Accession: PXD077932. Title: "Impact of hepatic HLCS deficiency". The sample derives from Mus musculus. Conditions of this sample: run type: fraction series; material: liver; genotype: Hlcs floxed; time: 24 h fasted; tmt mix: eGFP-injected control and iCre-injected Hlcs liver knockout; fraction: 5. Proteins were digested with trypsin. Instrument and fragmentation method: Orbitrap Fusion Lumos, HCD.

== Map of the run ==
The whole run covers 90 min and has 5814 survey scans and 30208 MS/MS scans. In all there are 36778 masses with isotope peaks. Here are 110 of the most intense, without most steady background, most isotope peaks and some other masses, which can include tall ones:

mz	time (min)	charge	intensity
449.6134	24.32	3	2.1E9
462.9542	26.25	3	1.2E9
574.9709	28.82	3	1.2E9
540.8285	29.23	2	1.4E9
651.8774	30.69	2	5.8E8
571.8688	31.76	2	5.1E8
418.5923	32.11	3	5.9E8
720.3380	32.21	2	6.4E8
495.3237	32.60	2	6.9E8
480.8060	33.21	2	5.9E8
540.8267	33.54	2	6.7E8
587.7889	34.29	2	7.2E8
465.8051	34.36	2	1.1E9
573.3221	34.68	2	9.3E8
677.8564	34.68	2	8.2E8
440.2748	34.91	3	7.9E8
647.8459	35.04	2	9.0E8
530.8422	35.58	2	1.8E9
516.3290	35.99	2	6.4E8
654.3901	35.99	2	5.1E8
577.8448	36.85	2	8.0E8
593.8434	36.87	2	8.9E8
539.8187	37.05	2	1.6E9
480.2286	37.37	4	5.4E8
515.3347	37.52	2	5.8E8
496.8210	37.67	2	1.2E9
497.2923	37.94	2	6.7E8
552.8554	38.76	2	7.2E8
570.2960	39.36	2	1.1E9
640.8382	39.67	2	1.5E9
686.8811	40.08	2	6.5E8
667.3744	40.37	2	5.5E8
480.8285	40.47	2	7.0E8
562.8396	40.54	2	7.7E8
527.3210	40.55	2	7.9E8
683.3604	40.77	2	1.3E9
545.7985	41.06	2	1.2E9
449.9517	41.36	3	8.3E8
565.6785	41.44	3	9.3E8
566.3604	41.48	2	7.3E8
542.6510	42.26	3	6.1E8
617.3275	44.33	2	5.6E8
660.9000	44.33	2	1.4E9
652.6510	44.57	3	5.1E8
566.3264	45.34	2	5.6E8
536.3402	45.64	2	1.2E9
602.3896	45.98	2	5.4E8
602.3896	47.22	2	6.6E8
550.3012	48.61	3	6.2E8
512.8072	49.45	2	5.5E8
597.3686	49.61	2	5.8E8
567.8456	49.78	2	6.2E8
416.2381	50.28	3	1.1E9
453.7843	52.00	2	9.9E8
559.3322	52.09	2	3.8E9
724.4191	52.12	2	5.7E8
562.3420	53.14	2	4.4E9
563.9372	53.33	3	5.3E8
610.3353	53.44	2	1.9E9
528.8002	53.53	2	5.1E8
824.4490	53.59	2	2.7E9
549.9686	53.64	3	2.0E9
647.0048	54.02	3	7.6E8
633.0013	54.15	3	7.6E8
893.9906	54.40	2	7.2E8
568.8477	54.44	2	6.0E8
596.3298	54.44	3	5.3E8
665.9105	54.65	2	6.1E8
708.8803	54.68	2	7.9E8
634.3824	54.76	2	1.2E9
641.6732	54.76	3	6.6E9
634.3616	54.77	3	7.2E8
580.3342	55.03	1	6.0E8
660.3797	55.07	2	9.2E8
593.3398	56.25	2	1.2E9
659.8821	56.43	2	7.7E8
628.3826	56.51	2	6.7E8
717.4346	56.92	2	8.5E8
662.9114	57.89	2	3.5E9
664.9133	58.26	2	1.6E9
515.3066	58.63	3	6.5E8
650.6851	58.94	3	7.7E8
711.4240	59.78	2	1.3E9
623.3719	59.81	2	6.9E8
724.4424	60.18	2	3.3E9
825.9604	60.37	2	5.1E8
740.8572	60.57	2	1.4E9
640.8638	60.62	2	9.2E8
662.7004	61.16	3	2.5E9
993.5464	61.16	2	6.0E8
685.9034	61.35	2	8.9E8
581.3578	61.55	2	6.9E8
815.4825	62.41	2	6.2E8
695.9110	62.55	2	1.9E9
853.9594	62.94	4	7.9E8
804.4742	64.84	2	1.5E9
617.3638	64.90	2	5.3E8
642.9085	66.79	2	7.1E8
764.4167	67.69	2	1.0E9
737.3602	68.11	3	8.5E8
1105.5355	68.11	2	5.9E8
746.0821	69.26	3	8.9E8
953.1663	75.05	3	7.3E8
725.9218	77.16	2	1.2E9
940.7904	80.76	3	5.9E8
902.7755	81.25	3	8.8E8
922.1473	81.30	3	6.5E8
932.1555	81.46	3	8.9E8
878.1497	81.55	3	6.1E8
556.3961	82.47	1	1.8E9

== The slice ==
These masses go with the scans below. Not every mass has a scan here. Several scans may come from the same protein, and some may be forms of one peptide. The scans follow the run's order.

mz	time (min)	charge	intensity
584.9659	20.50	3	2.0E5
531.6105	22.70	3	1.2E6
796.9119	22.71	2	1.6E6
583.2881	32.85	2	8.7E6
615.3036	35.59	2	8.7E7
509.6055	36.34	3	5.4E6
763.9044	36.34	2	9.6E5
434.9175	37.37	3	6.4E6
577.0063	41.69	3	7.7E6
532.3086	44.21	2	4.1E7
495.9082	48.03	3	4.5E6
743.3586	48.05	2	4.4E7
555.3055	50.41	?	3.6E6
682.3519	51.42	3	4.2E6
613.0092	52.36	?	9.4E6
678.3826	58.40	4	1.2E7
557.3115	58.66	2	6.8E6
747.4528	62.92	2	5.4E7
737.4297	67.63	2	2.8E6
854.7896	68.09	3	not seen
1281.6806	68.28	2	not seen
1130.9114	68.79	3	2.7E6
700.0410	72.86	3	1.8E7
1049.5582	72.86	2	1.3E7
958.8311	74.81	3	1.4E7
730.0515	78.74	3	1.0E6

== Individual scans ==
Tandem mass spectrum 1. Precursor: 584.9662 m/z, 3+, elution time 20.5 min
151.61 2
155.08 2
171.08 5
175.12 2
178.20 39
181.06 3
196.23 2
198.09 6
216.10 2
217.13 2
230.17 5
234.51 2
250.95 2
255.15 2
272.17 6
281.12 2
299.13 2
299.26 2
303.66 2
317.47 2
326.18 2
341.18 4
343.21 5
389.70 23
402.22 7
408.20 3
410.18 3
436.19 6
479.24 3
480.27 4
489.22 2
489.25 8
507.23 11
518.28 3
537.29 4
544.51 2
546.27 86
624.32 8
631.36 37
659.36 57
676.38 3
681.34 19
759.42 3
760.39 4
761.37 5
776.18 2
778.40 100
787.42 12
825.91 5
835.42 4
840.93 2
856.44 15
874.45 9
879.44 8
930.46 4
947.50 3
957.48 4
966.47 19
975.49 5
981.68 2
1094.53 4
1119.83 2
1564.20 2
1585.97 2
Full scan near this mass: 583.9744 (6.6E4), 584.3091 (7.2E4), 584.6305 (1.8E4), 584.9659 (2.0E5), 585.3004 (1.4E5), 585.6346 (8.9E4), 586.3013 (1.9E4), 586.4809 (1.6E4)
Suggested sequence: [TMT6plex]-GDSGIQSTPGSGHAPR
Conf.: 0.99
Other contenders: nothing close
Labelled peaks: {"int. PG": 155.08, "y1": 175.12, "int. QS-H2O": 198.09, "int. QS": 216.10, "whole tag": 230.17, "y2-NH3": 255.15, "y2": 272.17, "int. PGSG": 299.13, "y6-H2O 2+": 303.66, "y3-NH3": 326.18, "y7 2+": 341.18, "y3": 343.21, "y8 2+": 389.70, "b2": 402.22, "int. PGSGH": 436.19, "y4": 480.27, "b3": 489.25, "int. PGSGHA": 507.23, "a4": 518.28, "y5": 537.29, "b4": 546.27, "y6": 624.32, "a5": 631.36, "b5": 659.36, "y7": 681.34, "a6": 759.42, "y8-H2O": 760.39, "y8-NH3": 761.37, "y8": 778.40, "b6": 787.42, "b7-H2O": 856.44, "b7": 874.45, "y9": 879.44, "a8": 947.50, "b8-H2O": 957.48, "y10": 966.47, "b8": 975.49, "y11": 1094.53}

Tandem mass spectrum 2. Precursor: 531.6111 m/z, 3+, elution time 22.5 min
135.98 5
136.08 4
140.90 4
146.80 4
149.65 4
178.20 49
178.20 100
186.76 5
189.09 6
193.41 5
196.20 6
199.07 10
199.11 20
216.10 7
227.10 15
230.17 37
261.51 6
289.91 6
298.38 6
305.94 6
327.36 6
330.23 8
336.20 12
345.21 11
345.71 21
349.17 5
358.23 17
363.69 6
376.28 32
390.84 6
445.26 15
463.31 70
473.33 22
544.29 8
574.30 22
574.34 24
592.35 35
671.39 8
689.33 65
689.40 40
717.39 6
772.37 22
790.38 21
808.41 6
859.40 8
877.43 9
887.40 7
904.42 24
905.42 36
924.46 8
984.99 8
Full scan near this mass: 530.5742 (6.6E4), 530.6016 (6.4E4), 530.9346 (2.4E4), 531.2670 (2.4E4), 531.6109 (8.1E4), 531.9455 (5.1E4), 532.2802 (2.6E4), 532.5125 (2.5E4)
Suggested sequence: [TMT6plex]-QSEDTNPESK[TMT6plex]
Conf.: 0.99
Other contenders: nothing close
Labelled peaks: {"int. PE-CO": 199.11, "int. TN": 216.10, "int. PE": 227.10, "whole tag": 230.17, "a1": 330.23, "y4-H2O 2+": 336.20, "y4 2+": 345.21, "b1": 358.23, "y1": 376.28, "b2": 445.26, "y2": 463.31, "b3": 574.30, "y3-H2O": 574.34, "y3": 592.35, "y4-H2O": 671.39, "b4": 689.33, "y4": 689.40, "b5-H2O": 772.37, "b5": 790.38, "b6-NH3": 887.40, "b6": 904.42}

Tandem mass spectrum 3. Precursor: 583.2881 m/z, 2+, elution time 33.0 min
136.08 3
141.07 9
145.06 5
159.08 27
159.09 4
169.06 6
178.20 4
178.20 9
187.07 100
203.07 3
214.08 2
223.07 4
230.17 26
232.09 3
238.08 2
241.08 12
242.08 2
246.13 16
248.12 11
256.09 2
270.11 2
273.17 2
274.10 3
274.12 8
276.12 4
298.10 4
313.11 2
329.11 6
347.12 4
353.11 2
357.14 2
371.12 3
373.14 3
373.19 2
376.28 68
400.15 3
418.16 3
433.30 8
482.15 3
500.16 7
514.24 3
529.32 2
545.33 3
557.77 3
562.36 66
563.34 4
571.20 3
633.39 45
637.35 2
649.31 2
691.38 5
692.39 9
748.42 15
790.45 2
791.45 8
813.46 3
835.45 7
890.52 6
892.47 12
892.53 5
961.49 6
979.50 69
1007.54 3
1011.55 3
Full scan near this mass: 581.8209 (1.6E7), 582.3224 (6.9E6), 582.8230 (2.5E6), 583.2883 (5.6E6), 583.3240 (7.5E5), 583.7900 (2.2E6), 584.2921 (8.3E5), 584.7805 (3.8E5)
Suggested sequence: none found

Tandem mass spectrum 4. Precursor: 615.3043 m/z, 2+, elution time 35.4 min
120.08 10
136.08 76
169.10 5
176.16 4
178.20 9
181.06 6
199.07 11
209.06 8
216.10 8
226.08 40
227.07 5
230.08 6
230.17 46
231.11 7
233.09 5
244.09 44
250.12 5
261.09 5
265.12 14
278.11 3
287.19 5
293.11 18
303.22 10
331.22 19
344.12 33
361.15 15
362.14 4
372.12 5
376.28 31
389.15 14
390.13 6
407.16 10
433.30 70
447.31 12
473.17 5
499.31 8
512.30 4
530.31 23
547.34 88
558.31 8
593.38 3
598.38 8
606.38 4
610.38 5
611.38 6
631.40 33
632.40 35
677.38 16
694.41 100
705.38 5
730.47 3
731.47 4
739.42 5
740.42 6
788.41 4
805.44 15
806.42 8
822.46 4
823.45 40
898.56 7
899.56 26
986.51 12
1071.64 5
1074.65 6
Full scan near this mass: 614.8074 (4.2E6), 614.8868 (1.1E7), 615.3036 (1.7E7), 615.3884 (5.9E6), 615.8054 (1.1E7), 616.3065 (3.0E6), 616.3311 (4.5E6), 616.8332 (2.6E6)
Suggested sequence: ENYEFNGK[TMT6plex]
Conf.: 0.99
Other contenders: nothing close
Labelled peaks: {"imm(F)": 120.08, "imm(Y)": 136.08, "a2": 216.10, "b2-H2O": 226.08, "b2-NH3": 227.07, "whole tag": 230.17, "b2": 244.09, "int. NY-CO": 250.12, "int. YE-CO": 265.12, "int. NY": 278.11, "int. YE": 293.11, "y1": 376.28, "b3-H2O": 389.15, "b3-NH3": 390.13, "b3": 407.16, "y2": 433.30, "y3-NH3": 530.31, "y3": 547.34, "y4-NH3": 677.38, "y4": 694.41, "y5-H2O": 805.44, "y5-NH3": 806.42, "y5": 823.45, "y6": 986.51}

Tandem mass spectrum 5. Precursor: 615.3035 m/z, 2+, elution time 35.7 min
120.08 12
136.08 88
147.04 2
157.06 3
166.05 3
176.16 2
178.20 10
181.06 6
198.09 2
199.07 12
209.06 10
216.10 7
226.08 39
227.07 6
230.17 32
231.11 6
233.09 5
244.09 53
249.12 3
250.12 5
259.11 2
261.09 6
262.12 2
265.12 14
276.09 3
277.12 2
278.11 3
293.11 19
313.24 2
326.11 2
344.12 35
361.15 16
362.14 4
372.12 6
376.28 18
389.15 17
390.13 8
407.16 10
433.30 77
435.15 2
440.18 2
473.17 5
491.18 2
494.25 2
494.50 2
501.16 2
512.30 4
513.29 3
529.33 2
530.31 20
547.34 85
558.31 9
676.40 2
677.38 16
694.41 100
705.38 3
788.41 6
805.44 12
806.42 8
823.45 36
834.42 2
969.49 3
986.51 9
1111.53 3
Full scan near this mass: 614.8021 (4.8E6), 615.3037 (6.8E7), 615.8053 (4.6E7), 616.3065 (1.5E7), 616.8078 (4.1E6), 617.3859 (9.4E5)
Same precursor as scan 4 and at about the same time. Recurring here: scan 4's b2, b3, y1, y2, y3, y4, y5 and y6.
Suggested sequence: ENYEFNGK[TMT6plex]
Conf.: 0.99
Other contenders: nothing close
Labelled peaks: {"imm(F)": 120.08, "imm(Y)": 136.08, "a2": 216.10, "b2-H2O": 226.08, "b2-NH3": 227.07, "whole tag": 230.17, "b2": 244.09, "int. EF-CO": 249.12, "int. NY-CO": 250.12, "int. EF-H2O": 259.11, "int. FN": 262.12, "int. YE-CO": 265.12, "int. EF": 277.12, "int. NY": 278.11, "int. YE": 293.11, "y1": 376.28, "b3-H2O": 389.15, "b3-NH3": 390.13, "b3": 407.16, "y2": 433.30, "int. YEF": 440.18, "y3-H2O": 529.33, "y3-NH3": 530.31, "y3": 547.34, "y4-H2O": 676.40, "y4-NH3": 677.38, "y4": 694.41, "y5-H2O": 805.44, "y5-NH3": 806.42, "y5": 823.45, "y6-NH3": 969.49, "y6": 986.51}

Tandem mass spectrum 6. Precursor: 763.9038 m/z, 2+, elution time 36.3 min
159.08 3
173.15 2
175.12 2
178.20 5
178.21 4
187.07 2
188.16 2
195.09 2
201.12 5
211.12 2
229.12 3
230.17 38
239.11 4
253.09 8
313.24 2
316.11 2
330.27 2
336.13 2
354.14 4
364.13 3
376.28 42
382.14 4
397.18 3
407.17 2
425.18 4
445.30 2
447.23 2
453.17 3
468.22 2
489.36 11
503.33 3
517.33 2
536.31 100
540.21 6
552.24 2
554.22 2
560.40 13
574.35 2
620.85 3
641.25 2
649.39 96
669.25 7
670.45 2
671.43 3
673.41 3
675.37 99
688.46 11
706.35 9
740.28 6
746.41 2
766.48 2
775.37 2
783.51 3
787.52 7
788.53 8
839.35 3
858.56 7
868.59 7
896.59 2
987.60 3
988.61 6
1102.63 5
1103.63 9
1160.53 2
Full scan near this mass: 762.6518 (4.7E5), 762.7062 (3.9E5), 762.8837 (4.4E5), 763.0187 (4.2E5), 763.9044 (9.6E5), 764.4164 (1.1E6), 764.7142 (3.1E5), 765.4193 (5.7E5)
Suggested sequence: DATHDEAVQALK[TMT6plex]
Conf.: 0.99
Other contenders: nothing close
Labelled peaks: {"a2": 159.08, "b2": 187.07, "whole tag": 230.17, "int. DEA": 316.11, "int. THD-H2O": 336.13, "int. THD": 354.14, "int. HDE-H2O": 364.13, "y1": 376.28, "int. HDE": 382.14, "a4": 397.18, "b4-H2O": 407.17, "b4": 425.18, "int. HDEA": 453.17, "y2": 489.36, "b5": 540.21, "y3": 560.40, "a6": 641.25, "b6": 669.25, "y4-H2O": 670.45, "y4-NH3": 671.43, "y4": 688.46, "b7": 740.28, "y5": 787.52, "b8": 839.35, "y6": 858.56, "y7": 987.60, "y8": 1102.63}

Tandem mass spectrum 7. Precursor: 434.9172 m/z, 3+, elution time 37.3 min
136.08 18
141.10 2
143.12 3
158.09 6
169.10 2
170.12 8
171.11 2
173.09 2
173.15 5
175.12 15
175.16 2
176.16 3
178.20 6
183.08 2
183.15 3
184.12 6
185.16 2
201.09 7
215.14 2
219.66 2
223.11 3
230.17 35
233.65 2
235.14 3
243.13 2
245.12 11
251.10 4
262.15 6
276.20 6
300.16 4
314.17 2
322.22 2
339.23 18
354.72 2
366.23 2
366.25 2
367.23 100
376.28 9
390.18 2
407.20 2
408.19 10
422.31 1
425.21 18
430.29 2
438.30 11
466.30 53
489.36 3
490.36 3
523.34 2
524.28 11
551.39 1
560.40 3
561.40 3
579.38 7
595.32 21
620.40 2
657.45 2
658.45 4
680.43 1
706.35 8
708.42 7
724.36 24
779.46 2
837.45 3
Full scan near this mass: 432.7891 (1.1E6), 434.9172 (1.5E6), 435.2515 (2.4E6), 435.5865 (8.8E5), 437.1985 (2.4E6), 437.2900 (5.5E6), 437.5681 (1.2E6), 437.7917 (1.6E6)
Suggested sequence: [TMT6plex]-HVIEAVYSR
Conf.: 0.99
Other contenders: nothing close
Labelled peaks: {"imm(Y)": 136.08, "int. AV-CO": 143.12, "y1-NH3": 158.09, "int. AV": 171.11, "int. EA-CO": 173.09, "y1": 175.12, "int. EA-H2O": 183.08, "b1 2+": 184.12, "int. EA": 201.09, "int. IE-CO": 215.14, "int. YS-CO": 223.11, "whole tag": 230.17, "b2 2+": 233.65, "int. IE": 243.13, "y2-NH3": 245.12, "int. YS": 251.10, "y2": 262.15, "int. EAV": 300.16, "int. IEA": 314.17, "a1": 339.23, "b4 2+": 354.72, "b1": 367.23, "y3-H2O": 407.20, "y3-NH3": 408.19, "y3": 425.21, "a2": 438.30, "b2": 466.30, "y4": 524.28, "a3": 551.39, "b3": 579.38, "y5": 595.32, "a4": 680.43, "y6-H2O": 706.35, "b4": 708.42, "y6": 724.36, "b5": 779.46, "y7": 837.45}

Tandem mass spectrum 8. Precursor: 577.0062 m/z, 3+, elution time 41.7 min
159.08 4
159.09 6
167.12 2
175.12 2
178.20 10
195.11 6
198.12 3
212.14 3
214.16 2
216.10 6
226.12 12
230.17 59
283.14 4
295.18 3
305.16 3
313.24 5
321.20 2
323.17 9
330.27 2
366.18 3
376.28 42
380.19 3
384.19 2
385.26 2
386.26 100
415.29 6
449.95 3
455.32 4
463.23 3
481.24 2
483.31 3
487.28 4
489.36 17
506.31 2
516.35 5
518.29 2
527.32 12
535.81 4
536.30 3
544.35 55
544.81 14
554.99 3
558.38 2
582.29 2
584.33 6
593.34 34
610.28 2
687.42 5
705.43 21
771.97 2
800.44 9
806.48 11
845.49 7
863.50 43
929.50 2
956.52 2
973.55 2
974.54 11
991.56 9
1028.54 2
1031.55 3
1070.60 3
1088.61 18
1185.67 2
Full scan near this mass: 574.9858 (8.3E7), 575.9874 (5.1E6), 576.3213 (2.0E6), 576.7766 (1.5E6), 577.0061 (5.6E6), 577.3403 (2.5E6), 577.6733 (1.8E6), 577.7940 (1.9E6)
Suggested sequence: WK[TMT6plex]PPQGTESIK[TMT6plex]
Conf.: 0.99
Other contenders: nothing close
Labelled peaks: {"int. GT": 159.08, "imm(W)": 159.09, "int. PP-CO": 167.12, "int. PP": 195.11, "int. PQ-CO": 198.12, "int. PQ": 226.12, "whole tag": 230.17, "int. PQG": 283.14, "b3 2+": 321.20, "int. PPQ": 323.17, "y1": 376.28, "int. PPQG": 380.19, "int. PQGT": 384.19, "int. K[TMT6plex]P": 455.32, "int. PPQGT": 481.24, "y7-H2O 2+": 487.28, "y2": 489.36, "a2": 516.35, "b2-NH3": 527.32, "y8-H2O 2+": 535.81, "y8-NH3 2+": 536.30, "b2": 544.35, "y8 2+": 544.81, "y3-H2O": 558.38, "y9-H2O 2+": 584.33, "y9 2+": 593.34, "int. PPQGTE": 610.28, "y4-H2O": 687.42, "y4": 705.43, "y10 2+": 771.97, "y5": 806.48, "y6-H2O": 845.49, "y6": 863.50, "y7-H2O": 973.55, "y7-NH3": 974.54, "y7": 991.56, "y8-H2O": 1070.60, "y8": 1088.61, "y9": 1185.67}

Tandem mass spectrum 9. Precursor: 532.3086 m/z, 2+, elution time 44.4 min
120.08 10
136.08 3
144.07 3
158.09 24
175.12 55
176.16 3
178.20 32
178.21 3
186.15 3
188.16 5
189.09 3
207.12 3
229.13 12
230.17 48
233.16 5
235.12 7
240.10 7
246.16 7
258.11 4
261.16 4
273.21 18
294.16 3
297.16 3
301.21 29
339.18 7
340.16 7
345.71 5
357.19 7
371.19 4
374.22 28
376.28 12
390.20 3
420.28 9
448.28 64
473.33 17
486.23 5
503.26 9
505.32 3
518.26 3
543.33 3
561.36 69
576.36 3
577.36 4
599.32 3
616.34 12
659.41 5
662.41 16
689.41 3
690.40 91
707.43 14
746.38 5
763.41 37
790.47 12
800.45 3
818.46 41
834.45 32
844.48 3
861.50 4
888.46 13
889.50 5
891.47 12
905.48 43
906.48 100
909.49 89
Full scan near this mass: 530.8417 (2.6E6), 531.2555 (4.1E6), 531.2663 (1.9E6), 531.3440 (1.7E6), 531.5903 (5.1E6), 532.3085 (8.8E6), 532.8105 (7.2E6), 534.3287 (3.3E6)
Suggested sequence: [TMT6plex]-AFLEQAR
Conf.: 0.99
Other contenders: nothing close
Labelled peaks: {"imm(F)": 120.08, "y1-NH3": 158.09, "y1": 175.12, "y2-NH3": 229.13, "whole tag": 230.17, "int. FL-CO": 233.16, "int. EQ-H2O": 240.10, "y2": 246.16, "int. EQ": 258.11, "int. FL": 261.16, "a1": 273.21, "b1": 301.21, "y3-NH3": 357.19, "int. LEQ": 371.19, "y3": 374.22, "int. FLE": 390.20, "a2": 420.28, "b2": 448.28, "y4-NH3": 486.23, "y4": 503.26, "int. FLEQ": 518.26, "b3": 561.36, "y5-NH3": 599.32, "y5": 616.34, "a4": 662.41, "b4": 690.40, "y6-NH3": 746.38, "y6": 763.41, "a5": 790.47, "b5-H2O": 800.45, "b5": 818.46, "a6": 861.50, "b6": 889.50}

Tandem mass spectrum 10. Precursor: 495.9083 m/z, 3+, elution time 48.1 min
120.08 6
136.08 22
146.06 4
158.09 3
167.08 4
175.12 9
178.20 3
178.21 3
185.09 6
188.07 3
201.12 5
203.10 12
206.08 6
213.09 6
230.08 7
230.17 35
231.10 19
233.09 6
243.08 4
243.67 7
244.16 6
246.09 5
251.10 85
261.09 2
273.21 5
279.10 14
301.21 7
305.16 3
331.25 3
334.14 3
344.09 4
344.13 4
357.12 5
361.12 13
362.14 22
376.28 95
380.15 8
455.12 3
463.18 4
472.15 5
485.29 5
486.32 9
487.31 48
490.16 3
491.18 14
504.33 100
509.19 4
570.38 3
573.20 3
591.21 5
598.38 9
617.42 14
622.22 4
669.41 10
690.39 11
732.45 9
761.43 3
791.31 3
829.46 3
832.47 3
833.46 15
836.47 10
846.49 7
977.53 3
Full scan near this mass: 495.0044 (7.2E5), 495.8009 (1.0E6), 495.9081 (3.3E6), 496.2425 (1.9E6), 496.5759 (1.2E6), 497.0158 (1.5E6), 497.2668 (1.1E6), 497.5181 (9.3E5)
Suggested sequence: DYTEMNDLQK[TMT6plex]
Conf.: 0.99
Other contenders: nothing close
Labelled peaks: {"imm(Y)": 136.08, "int. TE-CO": 203.10, "int. TE-H2O": 213.09, "int. ND": 230.08, "whole tag": 230.17, "int. TE": 231.10, "y2-NH3 2+": 244.16, "int. MN": 246.09, "a2": 251.10, "b2-H2O": 261.09, "b2": 279.10, "int. MND": 361.12, "b3-H2O": 362.14, "y1": 376.28, "b3": 380.15, "y2-H2O": 486.32, "y2-NH3": 487.31, "int. EMND": 490.16, "b4-H2O": 491.18, "y2": 504.33, "b4": 509.19, "y3": 617.42, "b5-H2O": 622.22, "y4": 732.45, "y5-NH3": 829.46, "y5": 846.49, "y6": 977.53}

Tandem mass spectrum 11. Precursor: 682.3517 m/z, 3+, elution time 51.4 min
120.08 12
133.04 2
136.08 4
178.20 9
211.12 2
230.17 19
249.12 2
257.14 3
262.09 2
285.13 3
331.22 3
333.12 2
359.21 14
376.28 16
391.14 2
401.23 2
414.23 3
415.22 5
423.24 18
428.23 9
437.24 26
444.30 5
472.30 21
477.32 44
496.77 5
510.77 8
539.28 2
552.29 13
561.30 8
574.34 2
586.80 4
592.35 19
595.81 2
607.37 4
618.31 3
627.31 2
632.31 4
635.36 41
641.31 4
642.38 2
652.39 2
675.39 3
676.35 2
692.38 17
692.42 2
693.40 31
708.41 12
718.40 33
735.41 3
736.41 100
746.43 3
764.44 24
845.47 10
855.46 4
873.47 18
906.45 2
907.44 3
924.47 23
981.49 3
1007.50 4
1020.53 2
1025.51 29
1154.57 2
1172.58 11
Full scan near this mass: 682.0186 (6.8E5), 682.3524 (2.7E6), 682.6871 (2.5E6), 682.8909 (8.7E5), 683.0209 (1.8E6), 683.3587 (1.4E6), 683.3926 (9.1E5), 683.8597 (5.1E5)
Suggested sequence: [TMT6plex]-EIYTHFTC[Carbamidomethyl]ATDTK[TMT6plex]
Conf.: 0.99
Other contenders: nothing close
Labelled peaks: {"imm(F)": 120.08, "imm(C(cam))": 133.04, "imm(Y)": 136.08, "whole tag": 230.17, "int. FT": 249.12, "int. HF-CO": 257.14, "int. TC[Carbamidomethyl]": 262.09, "int. HF": 285.13, "a1": 331.22, "int. TC[Carbamidomethyl]A": 333.12, "b1": 359.21, "y1": 376.28, "b5-H2O 2+": 428.23, "b5 2+": 437.24, "a2": 444.30, "b2": 472.30, "y2": 477.32, "b6 2+": 510.77, "b7-H2O 2+": 552.29, "b7 2+": 561.30, "y3-H2O": 574.34, "y3": 592.35, "a3": 607.37, "b8-H2O 2+": 632.31, "b3": 635.36, "b8 2+": 641.31, "y4-H2O": 675.39, "p-H2O 3+": 676.35, "y4": 693.40, "a4": 708.41, "b4-H2O": 718.40, "b4": 736.41, "y5-H2O": 746.43, "y5": 764.44, "a5": 845.47, "b5-H2O": 855.46, "b5": 873.47, "y6-H2O": 906.45, "y6-NH3": 907.44, "y6": 924.47, "y7-H2O": 1007.50, "b6": 1020.53, "y7": 1025.51, "y8-H2O": 1154.57, "y8": 1172.58}

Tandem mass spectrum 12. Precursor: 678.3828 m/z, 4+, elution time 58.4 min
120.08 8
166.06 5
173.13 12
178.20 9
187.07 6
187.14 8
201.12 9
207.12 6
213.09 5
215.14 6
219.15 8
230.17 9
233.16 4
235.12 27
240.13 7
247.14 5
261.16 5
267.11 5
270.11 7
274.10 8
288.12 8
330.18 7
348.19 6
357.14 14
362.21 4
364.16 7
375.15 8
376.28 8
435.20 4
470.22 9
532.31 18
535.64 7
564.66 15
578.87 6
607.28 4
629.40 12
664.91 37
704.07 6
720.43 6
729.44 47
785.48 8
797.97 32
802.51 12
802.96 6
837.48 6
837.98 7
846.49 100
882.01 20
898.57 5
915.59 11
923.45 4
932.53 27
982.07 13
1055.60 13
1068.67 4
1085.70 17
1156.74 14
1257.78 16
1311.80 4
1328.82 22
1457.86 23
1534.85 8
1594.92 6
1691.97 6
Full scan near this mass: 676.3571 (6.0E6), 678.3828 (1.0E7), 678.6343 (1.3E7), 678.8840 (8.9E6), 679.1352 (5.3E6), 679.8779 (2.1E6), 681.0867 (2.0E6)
Suggested sequence: ISGETIFVTAPHEATAGIIGVNRK[TMT6plex]
Conf.: 0.99
Other contenders: nothing close
Labelled peaks: {"imm(F)": 120.08, "a2": 173.13, "int. GE": 187.07, "int. TI-CO": 187.14, "b2": 201.12, "int. PH-CO": 207.12, "int. TI": 215.14, "int. FV-CO": 219.15, "whole tag": 230.17, "int. IF-CO": 233.16, "int. PH": 235.12, "b3-H2O": 240.13, "int. FV": 247.14, "int. IF": 261.16, "int. HE": 267.11, "int. GET-H2O": 270.11, "int. SGE": 274.10, "int. GET": 288.12, "int. FVT-H2O": 330.18, "int. FVT": 348.19, "int. TIF": 362.21, "int. PHE": 364.16, "int. SGET": 375.15, "y1": 376.28, "int. APHE": 435.20, "b5-H2O": 470.22, "y13 3+": 532.31, "y14 3+": 564.66, "y9 2+": 578.87, "int. PHEATA": 607.28, "y10 2+": 629.40, "y11 2+": 664.91, "y18 3+": 704.07, "y12-H2O 2+": 720.43, "y12 2+": 729.44, "y5-NH3": 785.48, "y13 2+": 797.97, "y5": 802.51, "y14-NH3 2+": 837.98, "y14 2+": 846.49, "y15 2+": 882.01, "y6-NH3": 898.57, "y6": 915.59, "y16 2+": 932.53, "y17 2+": 982.07, "y18 2+": 1055.60, "y8-NH3": 1068.67, "y8": 1085.70, "y9": 1156.74, "y10": 1257.78, "y11-NH3": 1311.80, "y11": 1328.82, "y12": 1457.86, "y13": 1594.92, "y14": 1691.97}

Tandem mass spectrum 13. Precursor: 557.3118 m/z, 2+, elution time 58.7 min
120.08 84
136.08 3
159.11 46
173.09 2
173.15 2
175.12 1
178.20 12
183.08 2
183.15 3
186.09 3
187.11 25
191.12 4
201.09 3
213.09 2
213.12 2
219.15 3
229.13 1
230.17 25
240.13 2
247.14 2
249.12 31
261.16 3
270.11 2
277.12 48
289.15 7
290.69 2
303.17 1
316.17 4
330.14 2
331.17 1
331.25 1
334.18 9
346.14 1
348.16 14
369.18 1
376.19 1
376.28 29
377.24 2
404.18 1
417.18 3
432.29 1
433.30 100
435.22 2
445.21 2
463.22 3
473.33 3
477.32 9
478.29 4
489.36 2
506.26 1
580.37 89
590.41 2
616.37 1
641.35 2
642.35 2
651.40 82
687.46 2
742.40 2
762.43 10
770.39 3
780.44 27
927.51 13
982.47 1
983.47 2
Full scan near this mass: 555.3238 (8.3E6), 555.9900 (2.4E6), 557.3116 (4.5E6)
Suggested sequence: SVFEAFGK[TMT6plex]
Conf.: 0.99
Other contenders: nothing close
Labelled peaks: {"imm(F)": 120.08, "a2": 159.11, "int. EA-CO": 173.09, "int. EA-H2O": 183.08, "b2": 187.11, "int. EA": 201.09, "int. VF-CO": 219.15, "whole tag": 230.17, "int. VF": 247.14, "int. FE-CO": 249.12, "int. FE": 277.12, "b3-H2O": 316.17, "int. FEA-H2O": 330.14, "b3": 334.18, "int. FEA": 348.16, "int. VFE": 376.19, "y1": 376.28, "y2": 433.30, "a4": 435.22, "b4-H2O": 445.21, "b4": 463.22, "y3": 580.37, "y4": 651.40, "y5-H2O": 762.43, "y5": 780.44, "y6": 927.51}

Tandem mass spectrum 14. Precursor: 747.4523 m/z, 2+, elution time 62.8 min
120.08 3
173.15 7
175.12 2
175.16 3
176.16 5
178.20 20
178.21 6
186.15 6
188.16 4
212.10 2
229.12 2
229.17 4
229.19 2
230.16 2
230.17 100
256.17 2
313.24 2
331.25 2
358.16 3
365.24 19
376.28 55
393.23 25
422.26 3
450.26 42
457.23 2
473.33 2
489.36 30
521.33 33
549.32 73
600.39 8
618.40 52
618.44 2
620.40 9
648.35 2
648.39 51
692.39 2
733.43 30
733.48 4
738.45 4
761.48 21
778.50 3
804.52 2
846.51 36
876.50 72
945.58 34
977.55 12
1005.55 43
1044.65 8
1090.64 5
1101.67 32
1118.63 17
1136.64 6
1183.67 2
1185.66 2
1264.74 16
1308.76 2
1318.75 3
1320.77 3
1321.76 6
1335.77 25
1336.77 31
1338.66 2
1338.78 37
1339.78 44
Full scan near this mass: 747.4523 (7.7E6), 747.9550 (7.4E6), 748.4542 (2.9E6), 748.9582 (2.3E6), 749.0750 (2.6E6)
Suggested sequence: [TMT6plex]-YGVVLDEIK[TMT6plex]
Conf.: 0.99
Other contenders: nothing close
Labelled peaks: {"int. LD": 229.12, "whole tag": 230.17, "int. GVV": 256.17, "int. LDE": 358.16, "a1": 365.24, "y1": 376.28, "b1": 393.23, "a2": 422.26, "b2": 450.26, "int. VLDE": 457.23, "y2": 489.36, "a3": 521.33, "b3": 549.32, "y3-H2O": 600.39, "y3": 618.40, "a4": 620.40, "b4": 648.39, "y4": 733.43, "a5": 733.48, "p-H2O 2+": 738.45, "b5": 761.48, "y5": 846.51, "b6": 876.50, "y6": 945.58, "a7": 977.55, "b7": 1005.55, "y7": 1044.65, "a8": 1090.64, "y8": 1101.67, "b8": 1118.63}

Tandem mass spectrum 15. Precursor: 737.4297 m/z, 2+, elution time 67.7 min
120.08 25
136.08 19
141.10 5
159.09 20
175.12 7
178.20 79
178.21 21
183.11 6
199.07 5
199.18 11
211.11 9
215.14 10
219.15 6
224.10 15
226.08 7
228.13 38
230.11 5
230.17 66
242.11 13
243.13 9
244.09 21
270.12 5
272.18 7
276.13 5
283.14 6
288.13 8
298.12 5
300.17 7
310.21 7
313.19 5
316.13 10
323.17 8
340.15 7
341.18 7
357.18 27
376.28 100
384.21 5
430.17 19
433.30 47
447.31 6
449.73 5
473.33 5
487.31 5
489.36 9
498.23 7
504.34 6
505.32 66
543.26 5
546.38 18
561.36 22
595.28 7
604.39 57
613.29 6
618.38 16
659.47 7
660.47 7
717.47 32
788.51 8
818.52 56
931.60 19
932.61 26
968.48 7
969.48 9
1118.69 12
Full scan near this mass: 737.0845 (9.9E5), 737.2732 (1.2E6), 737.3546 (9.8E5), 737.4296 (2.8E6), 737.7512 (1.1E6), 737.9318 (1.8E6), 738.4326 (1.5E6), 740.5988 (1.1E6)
Suggested sequence: INEWLTLVEK[TMT6plex]
Conf.: 0.99
Other contenders: nothing close
Labelled peaks: {"imm(W)": 159.09, "b2-NH3": 211.11, "int. LT": 215.14, "int. NE-H2O": 226.08, "b2": 228.13, "whole tag": 230.17, "int. NE": 244.09, "int. WL-CO": 272.18, "int. EW-CO": 288.13, "int. EW-H2O": 298.12, "int. WL": 300.17, "int. EW": 316.13, "b3-NH3": 340.15, "b3": 357.18, "y1": 376.28, "int. NEW": 430.17, "y2-H2O": 487.31, "y2": 505.32, "b4": 543.26, "y3": 604.39, "y4": 717.47, "y5": 818.52, "y6": 931.60}

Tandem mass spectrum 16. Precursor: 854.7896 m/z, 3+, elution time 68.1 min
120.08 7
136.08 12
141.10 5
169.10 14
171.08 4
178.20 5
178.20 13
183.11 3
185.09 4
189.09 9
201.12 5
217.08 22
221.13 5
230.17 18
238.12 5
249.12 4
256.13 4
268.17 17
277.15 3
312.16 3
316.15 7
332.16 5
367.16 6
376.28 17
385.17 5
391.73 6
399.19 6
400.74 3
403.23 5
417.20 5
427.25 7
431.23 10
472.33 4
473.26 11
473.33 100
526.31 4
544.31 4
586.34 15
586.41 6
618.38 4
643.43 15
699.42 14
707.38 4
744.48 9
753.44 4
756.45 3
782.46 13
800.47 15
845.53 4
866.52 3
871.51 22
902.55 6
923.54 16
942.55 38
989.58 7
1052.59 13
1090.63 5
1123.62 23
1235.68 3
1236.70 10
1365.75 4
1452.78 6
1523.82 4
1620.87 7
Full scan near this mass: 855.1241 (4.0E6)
Suggested sequence: SEVTFTTPAVYIYTSGTTGLPK[TMT6plex]
Conf.: 0.99
Other contenders: nothing close
Labelled peaks: {"imm(F)": 120.08, "imm(Y)": 136.08, "a2": 189.09, "b2": 217.08, "whole tag": 230.17, "int. PAV": 268.17, "b3": 316.15, "y1": 376.28, "b4-H2O": 399.19, "b4": 417.20, "int. PAVY": 431.23, "y2": 473.33, "int. PAVYI": 544.31, "y3": 586.41, "y4": 643.43, "int. PAVYIY": 707.38, "y5": 744.48, "y6": 845.53, "y7": 902.55, "y8": 989.58, "y9": 1090.63, "y10-H2O": 1235.68}

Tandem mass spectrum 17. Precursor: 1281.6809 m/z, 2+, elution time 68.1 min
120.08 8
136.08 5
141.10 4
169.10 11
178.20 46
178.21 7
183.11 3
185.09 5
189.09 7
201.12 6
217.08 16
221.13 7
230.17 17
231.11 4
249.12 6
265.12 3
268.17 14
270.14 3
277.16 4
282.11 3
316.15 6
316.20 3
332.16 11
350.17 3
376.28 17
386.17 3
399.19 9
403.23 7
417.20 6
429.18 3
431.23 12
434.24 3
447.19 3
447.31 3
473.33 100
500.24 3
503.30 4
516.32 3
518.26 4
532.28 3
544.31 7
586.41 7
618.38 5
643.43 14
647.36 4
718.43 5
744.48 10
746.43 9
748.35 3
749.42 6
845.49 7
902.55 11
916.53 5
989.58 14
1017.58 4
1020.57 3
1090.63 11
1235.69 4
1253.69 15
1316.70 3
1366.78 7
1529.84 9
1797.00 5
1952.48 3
Same neutral mass as scan 16, in a different charge state and at about the same time. Recurring here: that scan's y1, y2, y3, y4, y5, y7, y8 and y9.
Suggested sequence: SEVTFTTPAVYIYTSGTTGLPK[TMT6plex]
Conf.: 0.99
Other contenders: nothing close
Labelled peaks: {"imm(F)": 120.08, "imm(Y)": 136.08, "int. PA-CO": 141.10, "int. PA": 169.10, "int. VT-H2O": 183.11, "a2": 189.09, "int. VT": 201.12, "b2": 217.08, "int. TF-CO": 221.13, "whole tag": 230.17, "int. TF-H2O": 231.11, "int. TF": 249.12, "int. YT": 265.12, "int. PAV": 268.17, "int. TPA": 270.14, "int. YI": 277.16, "b3": 316.15, "int. TFT-H2O": 332.16, "int. TFT": 350.17, "y1": 376.28, "b4-H2O": 399.19, "b4": 417.20, "int. PAVY": 431.23, "y2": 473.33, "int. PAVYI": 544.31, "y3": 586.41, "y4": 643.43, "y5": 744.48, "b7-H2O": 748.35, "y7": 902.55, "y8": 989.58, "y9": 1090.63, "y10-H2O": 1235.69, "y10": 1253.69, "y11": 1366.78, "y12": 1529.84, "y15": 1797.00}

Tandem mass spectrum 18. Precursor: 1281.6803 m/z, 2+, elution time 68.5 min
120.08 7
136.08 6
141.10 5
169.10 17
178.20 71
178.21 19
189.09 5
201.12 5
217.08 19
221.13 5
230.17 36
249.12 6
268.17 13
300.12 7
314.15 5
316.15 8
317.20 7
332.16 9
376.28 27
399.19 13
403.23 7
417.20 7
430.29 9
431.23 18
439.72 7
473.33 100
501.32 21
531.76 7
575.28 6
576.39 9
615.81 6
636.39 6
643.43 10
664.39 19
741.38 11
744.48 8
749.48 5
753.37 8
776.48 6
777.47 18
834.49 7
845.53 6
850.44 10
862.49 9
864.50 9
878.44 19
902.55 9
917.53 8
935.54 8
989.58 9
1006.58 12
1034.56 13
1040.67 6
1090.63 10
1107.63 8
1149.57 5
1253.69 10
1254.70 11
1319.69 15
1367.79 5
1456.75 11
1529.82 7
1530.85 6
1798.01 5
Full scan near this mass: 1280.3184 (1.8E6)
Same neutral mass as scan 16, at another charge and at about the same time. Recurring here: that scan's y1, y2, y4, y5, y6, y7, y8 and y9.
Suggested sequence: SEVTFTTPAVYIYTSGTTGLPK[TMT6plex]
Conf.: 0.99
Other contenders: nothing close
Labelled peaks: {"imm(F)": 120.08, "imm(Y)": 136.08, "a2": 189.09, "b2": 217.08, "whole tag": 230.17, "int. PAV": 268.17, "b3": 316.15, "y1": 376.28, "b4-H2O": 399.19, "b4": 417.20, "int. PAVY": 431.23, "y2": 473.33, "y4": 643.43, "y5": 744.48, "y6": 845.53, "y7": 902.55, "y8": 989.58, "y9": 1090.63, "y10": 1253.69, "y10 M+1": 1254.70}

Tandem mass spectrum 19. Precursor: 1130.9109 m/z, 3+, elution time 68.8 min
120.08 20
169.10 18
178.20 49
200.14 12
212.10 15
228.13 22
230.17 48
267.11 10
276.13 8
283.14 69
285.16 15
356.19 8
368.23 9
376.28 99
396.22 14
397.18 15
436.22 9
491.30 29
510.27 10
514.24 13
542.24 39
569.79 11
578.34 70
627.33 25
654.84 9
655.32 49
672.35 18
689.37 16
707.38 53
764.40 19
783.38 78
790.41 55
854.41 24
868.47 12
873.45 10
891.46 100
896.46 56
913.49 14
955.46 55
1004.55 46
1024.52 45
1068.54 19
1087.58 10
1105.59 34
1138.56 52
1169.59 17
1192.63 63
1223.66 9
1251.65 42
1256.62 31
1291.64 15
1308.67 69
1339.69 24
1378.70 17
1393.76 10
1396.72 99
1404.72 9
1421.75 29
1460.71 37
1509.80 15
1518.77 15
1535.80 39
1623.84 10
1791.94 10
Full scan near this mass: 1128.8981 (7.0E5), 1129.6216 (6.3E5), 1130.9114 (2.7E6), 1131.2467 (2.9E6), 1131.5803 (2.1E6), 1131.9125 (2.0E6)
Suggested sequence: FQEHLQLQNLGINPANIGFSTLTM[Oxidation]ESDK[TMT6plex]
Conf.: 0.99
Other contenders: nothing close
Labelled peaks: {"imm(F)": 120.08, "int. PA": 169.10, "int. NL-CO": 200.14, "int. NP": 212.10, "int. NL": 228.13, "whole tag": 230.17, "int. EH": 267.11, "b2": 276.13, "int. NPA": 283.14, "int. NLG": 285.16, "int. LQN": 356.19, "y1": 376.28, "int. INPA": 396.22, "int. NPAN": 397.18, "y2": 491.30, "a4": 514.24, "b4": 542.24, "b9 2+": 569.79, "y3": 578.34, "a5": 627.33, "b11 2+": 654.84, "b5": 655.32, "y4-H2O": 689.37, "y4": 707.38, "b6": 783.38, "y5-CH4SO": 790.41, "y5": 854.41, "a7": 868.47, "y6-CH4SO": 891.46, "b7": 896.46, "y6": 955.46, "y7-CH4SO": 1004.55, "b8": 1024.52, "y7": 1068.54, "y8-CH4SO": 1105.59, "b9": 1138.56, "y8": 1169.59, "y9-CH4SO": 1192.63, "a10": 1223.66, "b10": 1251.65, "y9": 1256.62, "b11-NH3": 1291.64, "b11": 1308.67, "y10-CH4SO": 1339.69, "a12": 1393.76, "y11-CH4SO": 1396.72, "b12-NH3": 1404.72, "b12": 1421.75, "y11": 1460.71, "y12-CH4SO": 1509.80, "b13-NH3": 1518.77, "b13": 1535.80, "y13-CH4SO": 1623.84, "y15-CH4SO": 1791.94}

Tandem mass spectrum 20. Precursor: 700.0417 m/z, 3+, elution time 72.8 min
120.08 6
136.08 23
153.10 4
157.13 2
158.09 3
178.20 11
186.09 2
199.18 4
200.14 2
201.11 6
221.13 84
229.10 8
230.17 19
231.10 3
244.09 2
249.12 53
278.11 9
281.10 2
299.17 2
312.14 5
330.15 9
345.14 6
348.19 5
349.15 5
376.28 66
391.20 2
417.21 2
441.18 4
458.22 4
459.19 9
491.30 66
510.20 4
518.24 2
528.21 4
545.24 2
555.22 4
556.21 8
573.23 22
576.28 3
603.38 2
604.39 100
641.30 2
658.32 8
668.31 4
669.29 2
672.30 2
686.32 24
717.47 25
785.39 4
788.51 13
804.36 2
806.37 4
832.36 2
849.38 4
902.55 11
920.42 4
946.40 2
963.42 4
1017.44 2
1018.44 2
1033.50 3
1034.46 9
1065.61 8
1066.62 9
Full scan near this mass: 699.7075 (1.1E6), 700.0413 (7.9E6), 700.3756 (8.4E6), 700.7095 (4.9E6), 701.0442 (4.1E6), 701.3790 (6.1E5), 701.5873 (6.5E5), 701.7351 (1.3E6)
Suggested sequence: TFVPMTENIYNAIIDK[TMT6plex]
Conf.: 0.99
Other contenders: nothing close
Labelled peaks: {"imm(F)": 120.08, "imm(Y)": 136.08, "int. NA-CO": 158.09, "int. NA": 186.09, "int. PM-CO": 201.11, "a2": 221.13, "int. PM": 229.10, "whole tag": 230.17, "int. TE": 231.10, "int. EN": 244.09, "b2": 249.12, "int. YN": 278.11, "int. NAI": 299.17, "int. PMT-H2O": 312.14, "int. PMT": 330.15, "int. TEN": 345.14, "b3": 348.19, "int. YNA": 349.15, "y1": 376.28, "int. NIY": 391.20, "int. TENI": 458.22, "int. PMTE": 459.19, "y2": 491.30, "int. PMTEN": 573.23, "y3": 604.39, "int. PMTENI": 686.32, "y4": 717.47, "y5": 788.51, "b7": 806.37, "y6": 902.55, "b8": 920.42, "b9": 1033.50, "y7": 1065.61, "y7 M+1": 1066.62}

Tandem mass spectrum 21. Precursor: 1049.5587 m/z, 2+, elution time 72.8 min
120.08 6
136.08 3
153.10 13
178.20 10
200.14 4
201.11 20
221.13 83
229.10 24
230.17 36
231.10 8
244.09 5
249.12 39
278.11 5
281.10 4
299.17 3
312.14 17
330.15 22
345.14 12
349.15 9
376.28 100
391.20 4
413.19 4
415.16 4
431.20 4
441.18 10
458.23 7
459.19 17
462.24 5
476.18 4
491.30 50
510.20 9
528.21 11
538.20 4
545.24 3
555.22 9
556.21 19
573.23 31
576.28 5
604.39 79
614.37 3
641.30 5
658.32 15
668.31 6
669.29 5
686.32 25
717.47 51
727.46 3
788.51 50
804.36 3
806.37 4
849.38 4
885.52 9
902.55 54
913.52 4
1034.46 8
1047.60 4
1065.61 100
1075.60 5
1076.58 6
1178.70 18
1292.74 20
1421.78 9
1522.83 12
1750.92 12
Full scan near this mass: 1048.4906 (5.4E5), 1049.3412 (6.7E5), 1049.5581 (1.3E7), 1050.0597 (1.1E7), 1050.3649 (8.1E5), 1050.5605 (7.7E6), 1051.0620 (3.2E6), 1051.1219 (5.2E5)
Same neutral mass as scan 20, in a different charge state and at about the same time. Shared peaks include scan 20's b7, y1, y2, y3, y4, y5, y6 and y7.
Suggested sequence: TFVPMTENIYNAIIDK[TMT6plex]
Conf.: 0.99
Other contenders: nothing close
Labelled peaks: {"imm(F)": 120.08, "imm(Y)": 136.08, "int. PM-CO": 201.11, "a2": 221.13, "int. PM": 229.10, "whole tag": 230.17, "int. TE": 231.10, "int. EN": 244.09, "b2": 249.12, "int. YN": 278.11, "int. NAI": 299.17, "int. PMT-H2O": 312.14, "int. PMT": 330.15, "int. TEN": 345.14, "int. YNA": 349.15, "y1": 376.28, "int. NIY": 391.20, "int. TENI": 458.23, "int. PMTE": 459.19, "int. IYNA": 462.24, "int. MTEN": 476.18, "y2": 491.30, "int. PMTEN": 573.23, "y3": 604.39, "int. PMTENI": 686.32, "y4": 717.47, "y5": 788.51, "b7": 806.37, "y6-NH3": 885.52, "y6": 902.55, "y7-H2O": 1047.60, "y7": 1065.61, "y8": 1178.70, "y9": 1292.74, "y10": 1421.78, "y11": 1522.83, "y13": 1750.92}

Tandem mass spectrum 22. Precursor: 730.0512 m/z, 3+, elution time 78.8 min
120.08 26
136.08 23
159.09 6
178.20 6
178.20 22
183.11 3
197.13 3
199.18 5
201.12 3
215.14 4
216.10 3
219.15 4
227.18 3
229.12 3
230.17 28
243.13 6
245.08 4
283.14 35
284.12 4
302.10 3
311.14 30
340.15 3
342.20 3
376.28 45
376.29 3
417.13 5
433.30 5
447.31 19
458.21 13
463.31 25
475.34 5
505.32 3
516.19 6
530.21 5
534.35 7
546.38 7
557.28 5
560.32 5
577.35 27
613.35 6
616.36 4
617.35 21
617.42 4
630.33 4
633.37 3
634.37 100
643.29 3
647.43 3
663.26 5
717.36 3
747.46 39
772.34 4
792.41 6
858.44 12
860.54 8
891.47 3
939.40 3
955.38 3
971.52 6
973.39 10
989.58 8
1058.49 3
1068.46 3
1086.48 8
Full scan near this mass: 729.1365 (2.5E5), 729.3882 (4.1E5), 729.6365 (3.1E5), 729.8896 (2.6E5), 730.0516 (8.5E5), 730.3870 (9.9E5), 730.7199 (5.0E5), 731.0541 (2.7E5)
Suggested sequence: FYFVGDEDLLEIIGNSK[TMT6plex]
Conf.: 0.99
Other contenders: nothing close
Labelled peaks: {"imm(F)": 120.08, "imm(Y)": 136.08, "int. LL-CO": 199.18, "int. DL-CO": 201.12, "int. LE-CO": 215.14, "int. LL": 227.18, "int. DL": 229.12, "whole tag": 230.17, "int. LE": 243.13, "int. DE": 245.08, "a2": 283.14, "int. GDE": 302.10, "b2": 311.14, "int. DLL": 342.20, "y1": 376.28, "int. GDED": 417.13, "b3": 458.21, "y2": 463.31, "b4": 557.28, "y3-NH3": 560.32, "y3": 577.35, "y4-H2O": 616.36, "y4-NH3": 617.35, "y4": 634.37, "y5": 747.46, "y6": 860.54, "b8-H2O": 955.38, "b8": 973.39, "y7": 989.58, "a9": 1058.49, "b9-H2O": 1068.46, "b9": 1086.48}

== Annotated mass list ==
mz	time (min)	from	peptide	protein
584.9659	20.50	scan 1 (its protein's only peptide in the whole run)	[TMT6plex]-GDSGIQSTPGSGHAPR	Zdhhc5 (rests on one peptide)
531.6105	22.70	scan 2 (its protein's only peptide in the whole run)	[TMT6plex]-QSEDTNPESK[TMT6plex]	Luc7l3 (rests on one peptide)
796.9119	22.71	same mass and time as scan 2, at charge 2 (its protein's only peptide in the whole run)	[TMT6plex]-QSEDTNPESK[TMT6plex]	Luc7l3 (rests on one peptide)
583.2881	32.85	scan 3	no label	-
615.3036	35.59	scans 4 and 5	ENYEFNGK[TMT6plex]	Slc27a2
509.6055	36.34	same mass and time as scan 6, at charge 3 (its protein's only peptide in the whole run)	DATHDEAVQALK[TMT6plex]	Sntb1 (rests on one peptide)
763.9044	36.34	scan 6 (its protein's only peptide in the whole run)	DATHDEAVQALK[TMT6plex]	Sntb1 (rests on one peptide)
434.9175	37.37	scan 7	[TMT6plex]-HVIEAVYSR	Ppm1b
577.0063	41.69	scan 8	WK[TMT6plex]PPQGTESIK[TMT6plex]	Puf60
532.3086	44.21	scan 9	[TMT6plex]-AFLEQAR	Slc27a2
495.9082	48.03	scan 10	DYTEMNDLQK[TMT6plex]	Gpx1
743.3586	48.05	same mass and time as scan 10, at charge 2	DYTEMNDLQK[TMT6plex]	Gpx1
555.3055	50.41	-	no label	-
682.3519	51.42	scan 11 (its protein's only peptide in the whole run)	[TMT6plex]-EIYTHFTC[Carbamidomethyl]ATDTK[TMT6plex]	Gnai1 (or a close relative) (rests on one peptide)
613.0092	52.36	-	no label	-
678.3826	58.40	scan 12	ISGETIFVTAPHEATAGIIGVNRK[TMT6plex]	Cltc
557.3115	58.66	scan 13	SVFEAFGK[TMT6plex]	Puf60
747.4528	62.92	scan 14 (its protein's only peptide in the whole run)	[TMT6plex]-YGVVLDEIK[TMT6plex]	Cope (rests on one peptide)
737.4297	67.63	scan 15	INEWLTLVEK[TMT6plex]	Dync1h1
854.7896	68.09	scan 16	SEVTFTTPAVYIYTSGTTGLPK[TMT6plex]	Slc27a2
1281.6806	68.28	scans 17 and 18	SEVTFTTPAVYIYTSGTTGLPK[TMT6plex]	Slc27a2
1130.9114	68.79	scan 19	FQEHLQLQNLGINPANIGFSTLTM[Oxidation]ESDK[TMT6plex]	Cltc
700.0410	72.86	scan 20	TFVPMTENIYNAIIDK[TMT6plex]	Slc27a2
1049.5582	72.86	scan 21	TFVPMTENIYNAIIDK[TMT6plex]	Slc27a2
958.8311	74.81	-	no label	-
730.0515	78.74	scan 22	FYFVGDEDLLEIIGNSK[TMT6plex]	Dync1h1

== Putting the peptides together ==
- Scans 4, 5, 9, 16, 17, 18, 20 and 21: 4 peptides of Long-chain fatty acid transport protein 2 (Slc27a2, O35488). These scans cover residues 58-64, 212-233, 533-540 and 601-616 of its 620 residues.
- Scans 8 and 13: 2 peptides of Poly(U)-binding-splicing factor PUF60 (Puf60, Q3UEB3). These scans cover residues 38-48 and 249-256 of its 564 residues.
- Scans 12 and 19: 2 peptides of Clathrin heavy chain 1 (Cltc, Q68FD5). These scans cover residues 9-36 and 298-321 of its 1675 residues.
- Scans 15 and 22: 2 peptides of Cytoplasmic dynein 1 heavy chain 1 (Dync1h1, Q9JHU4). These scans cover residues 1627-1643 and 1696-1705 of its 4644 residues.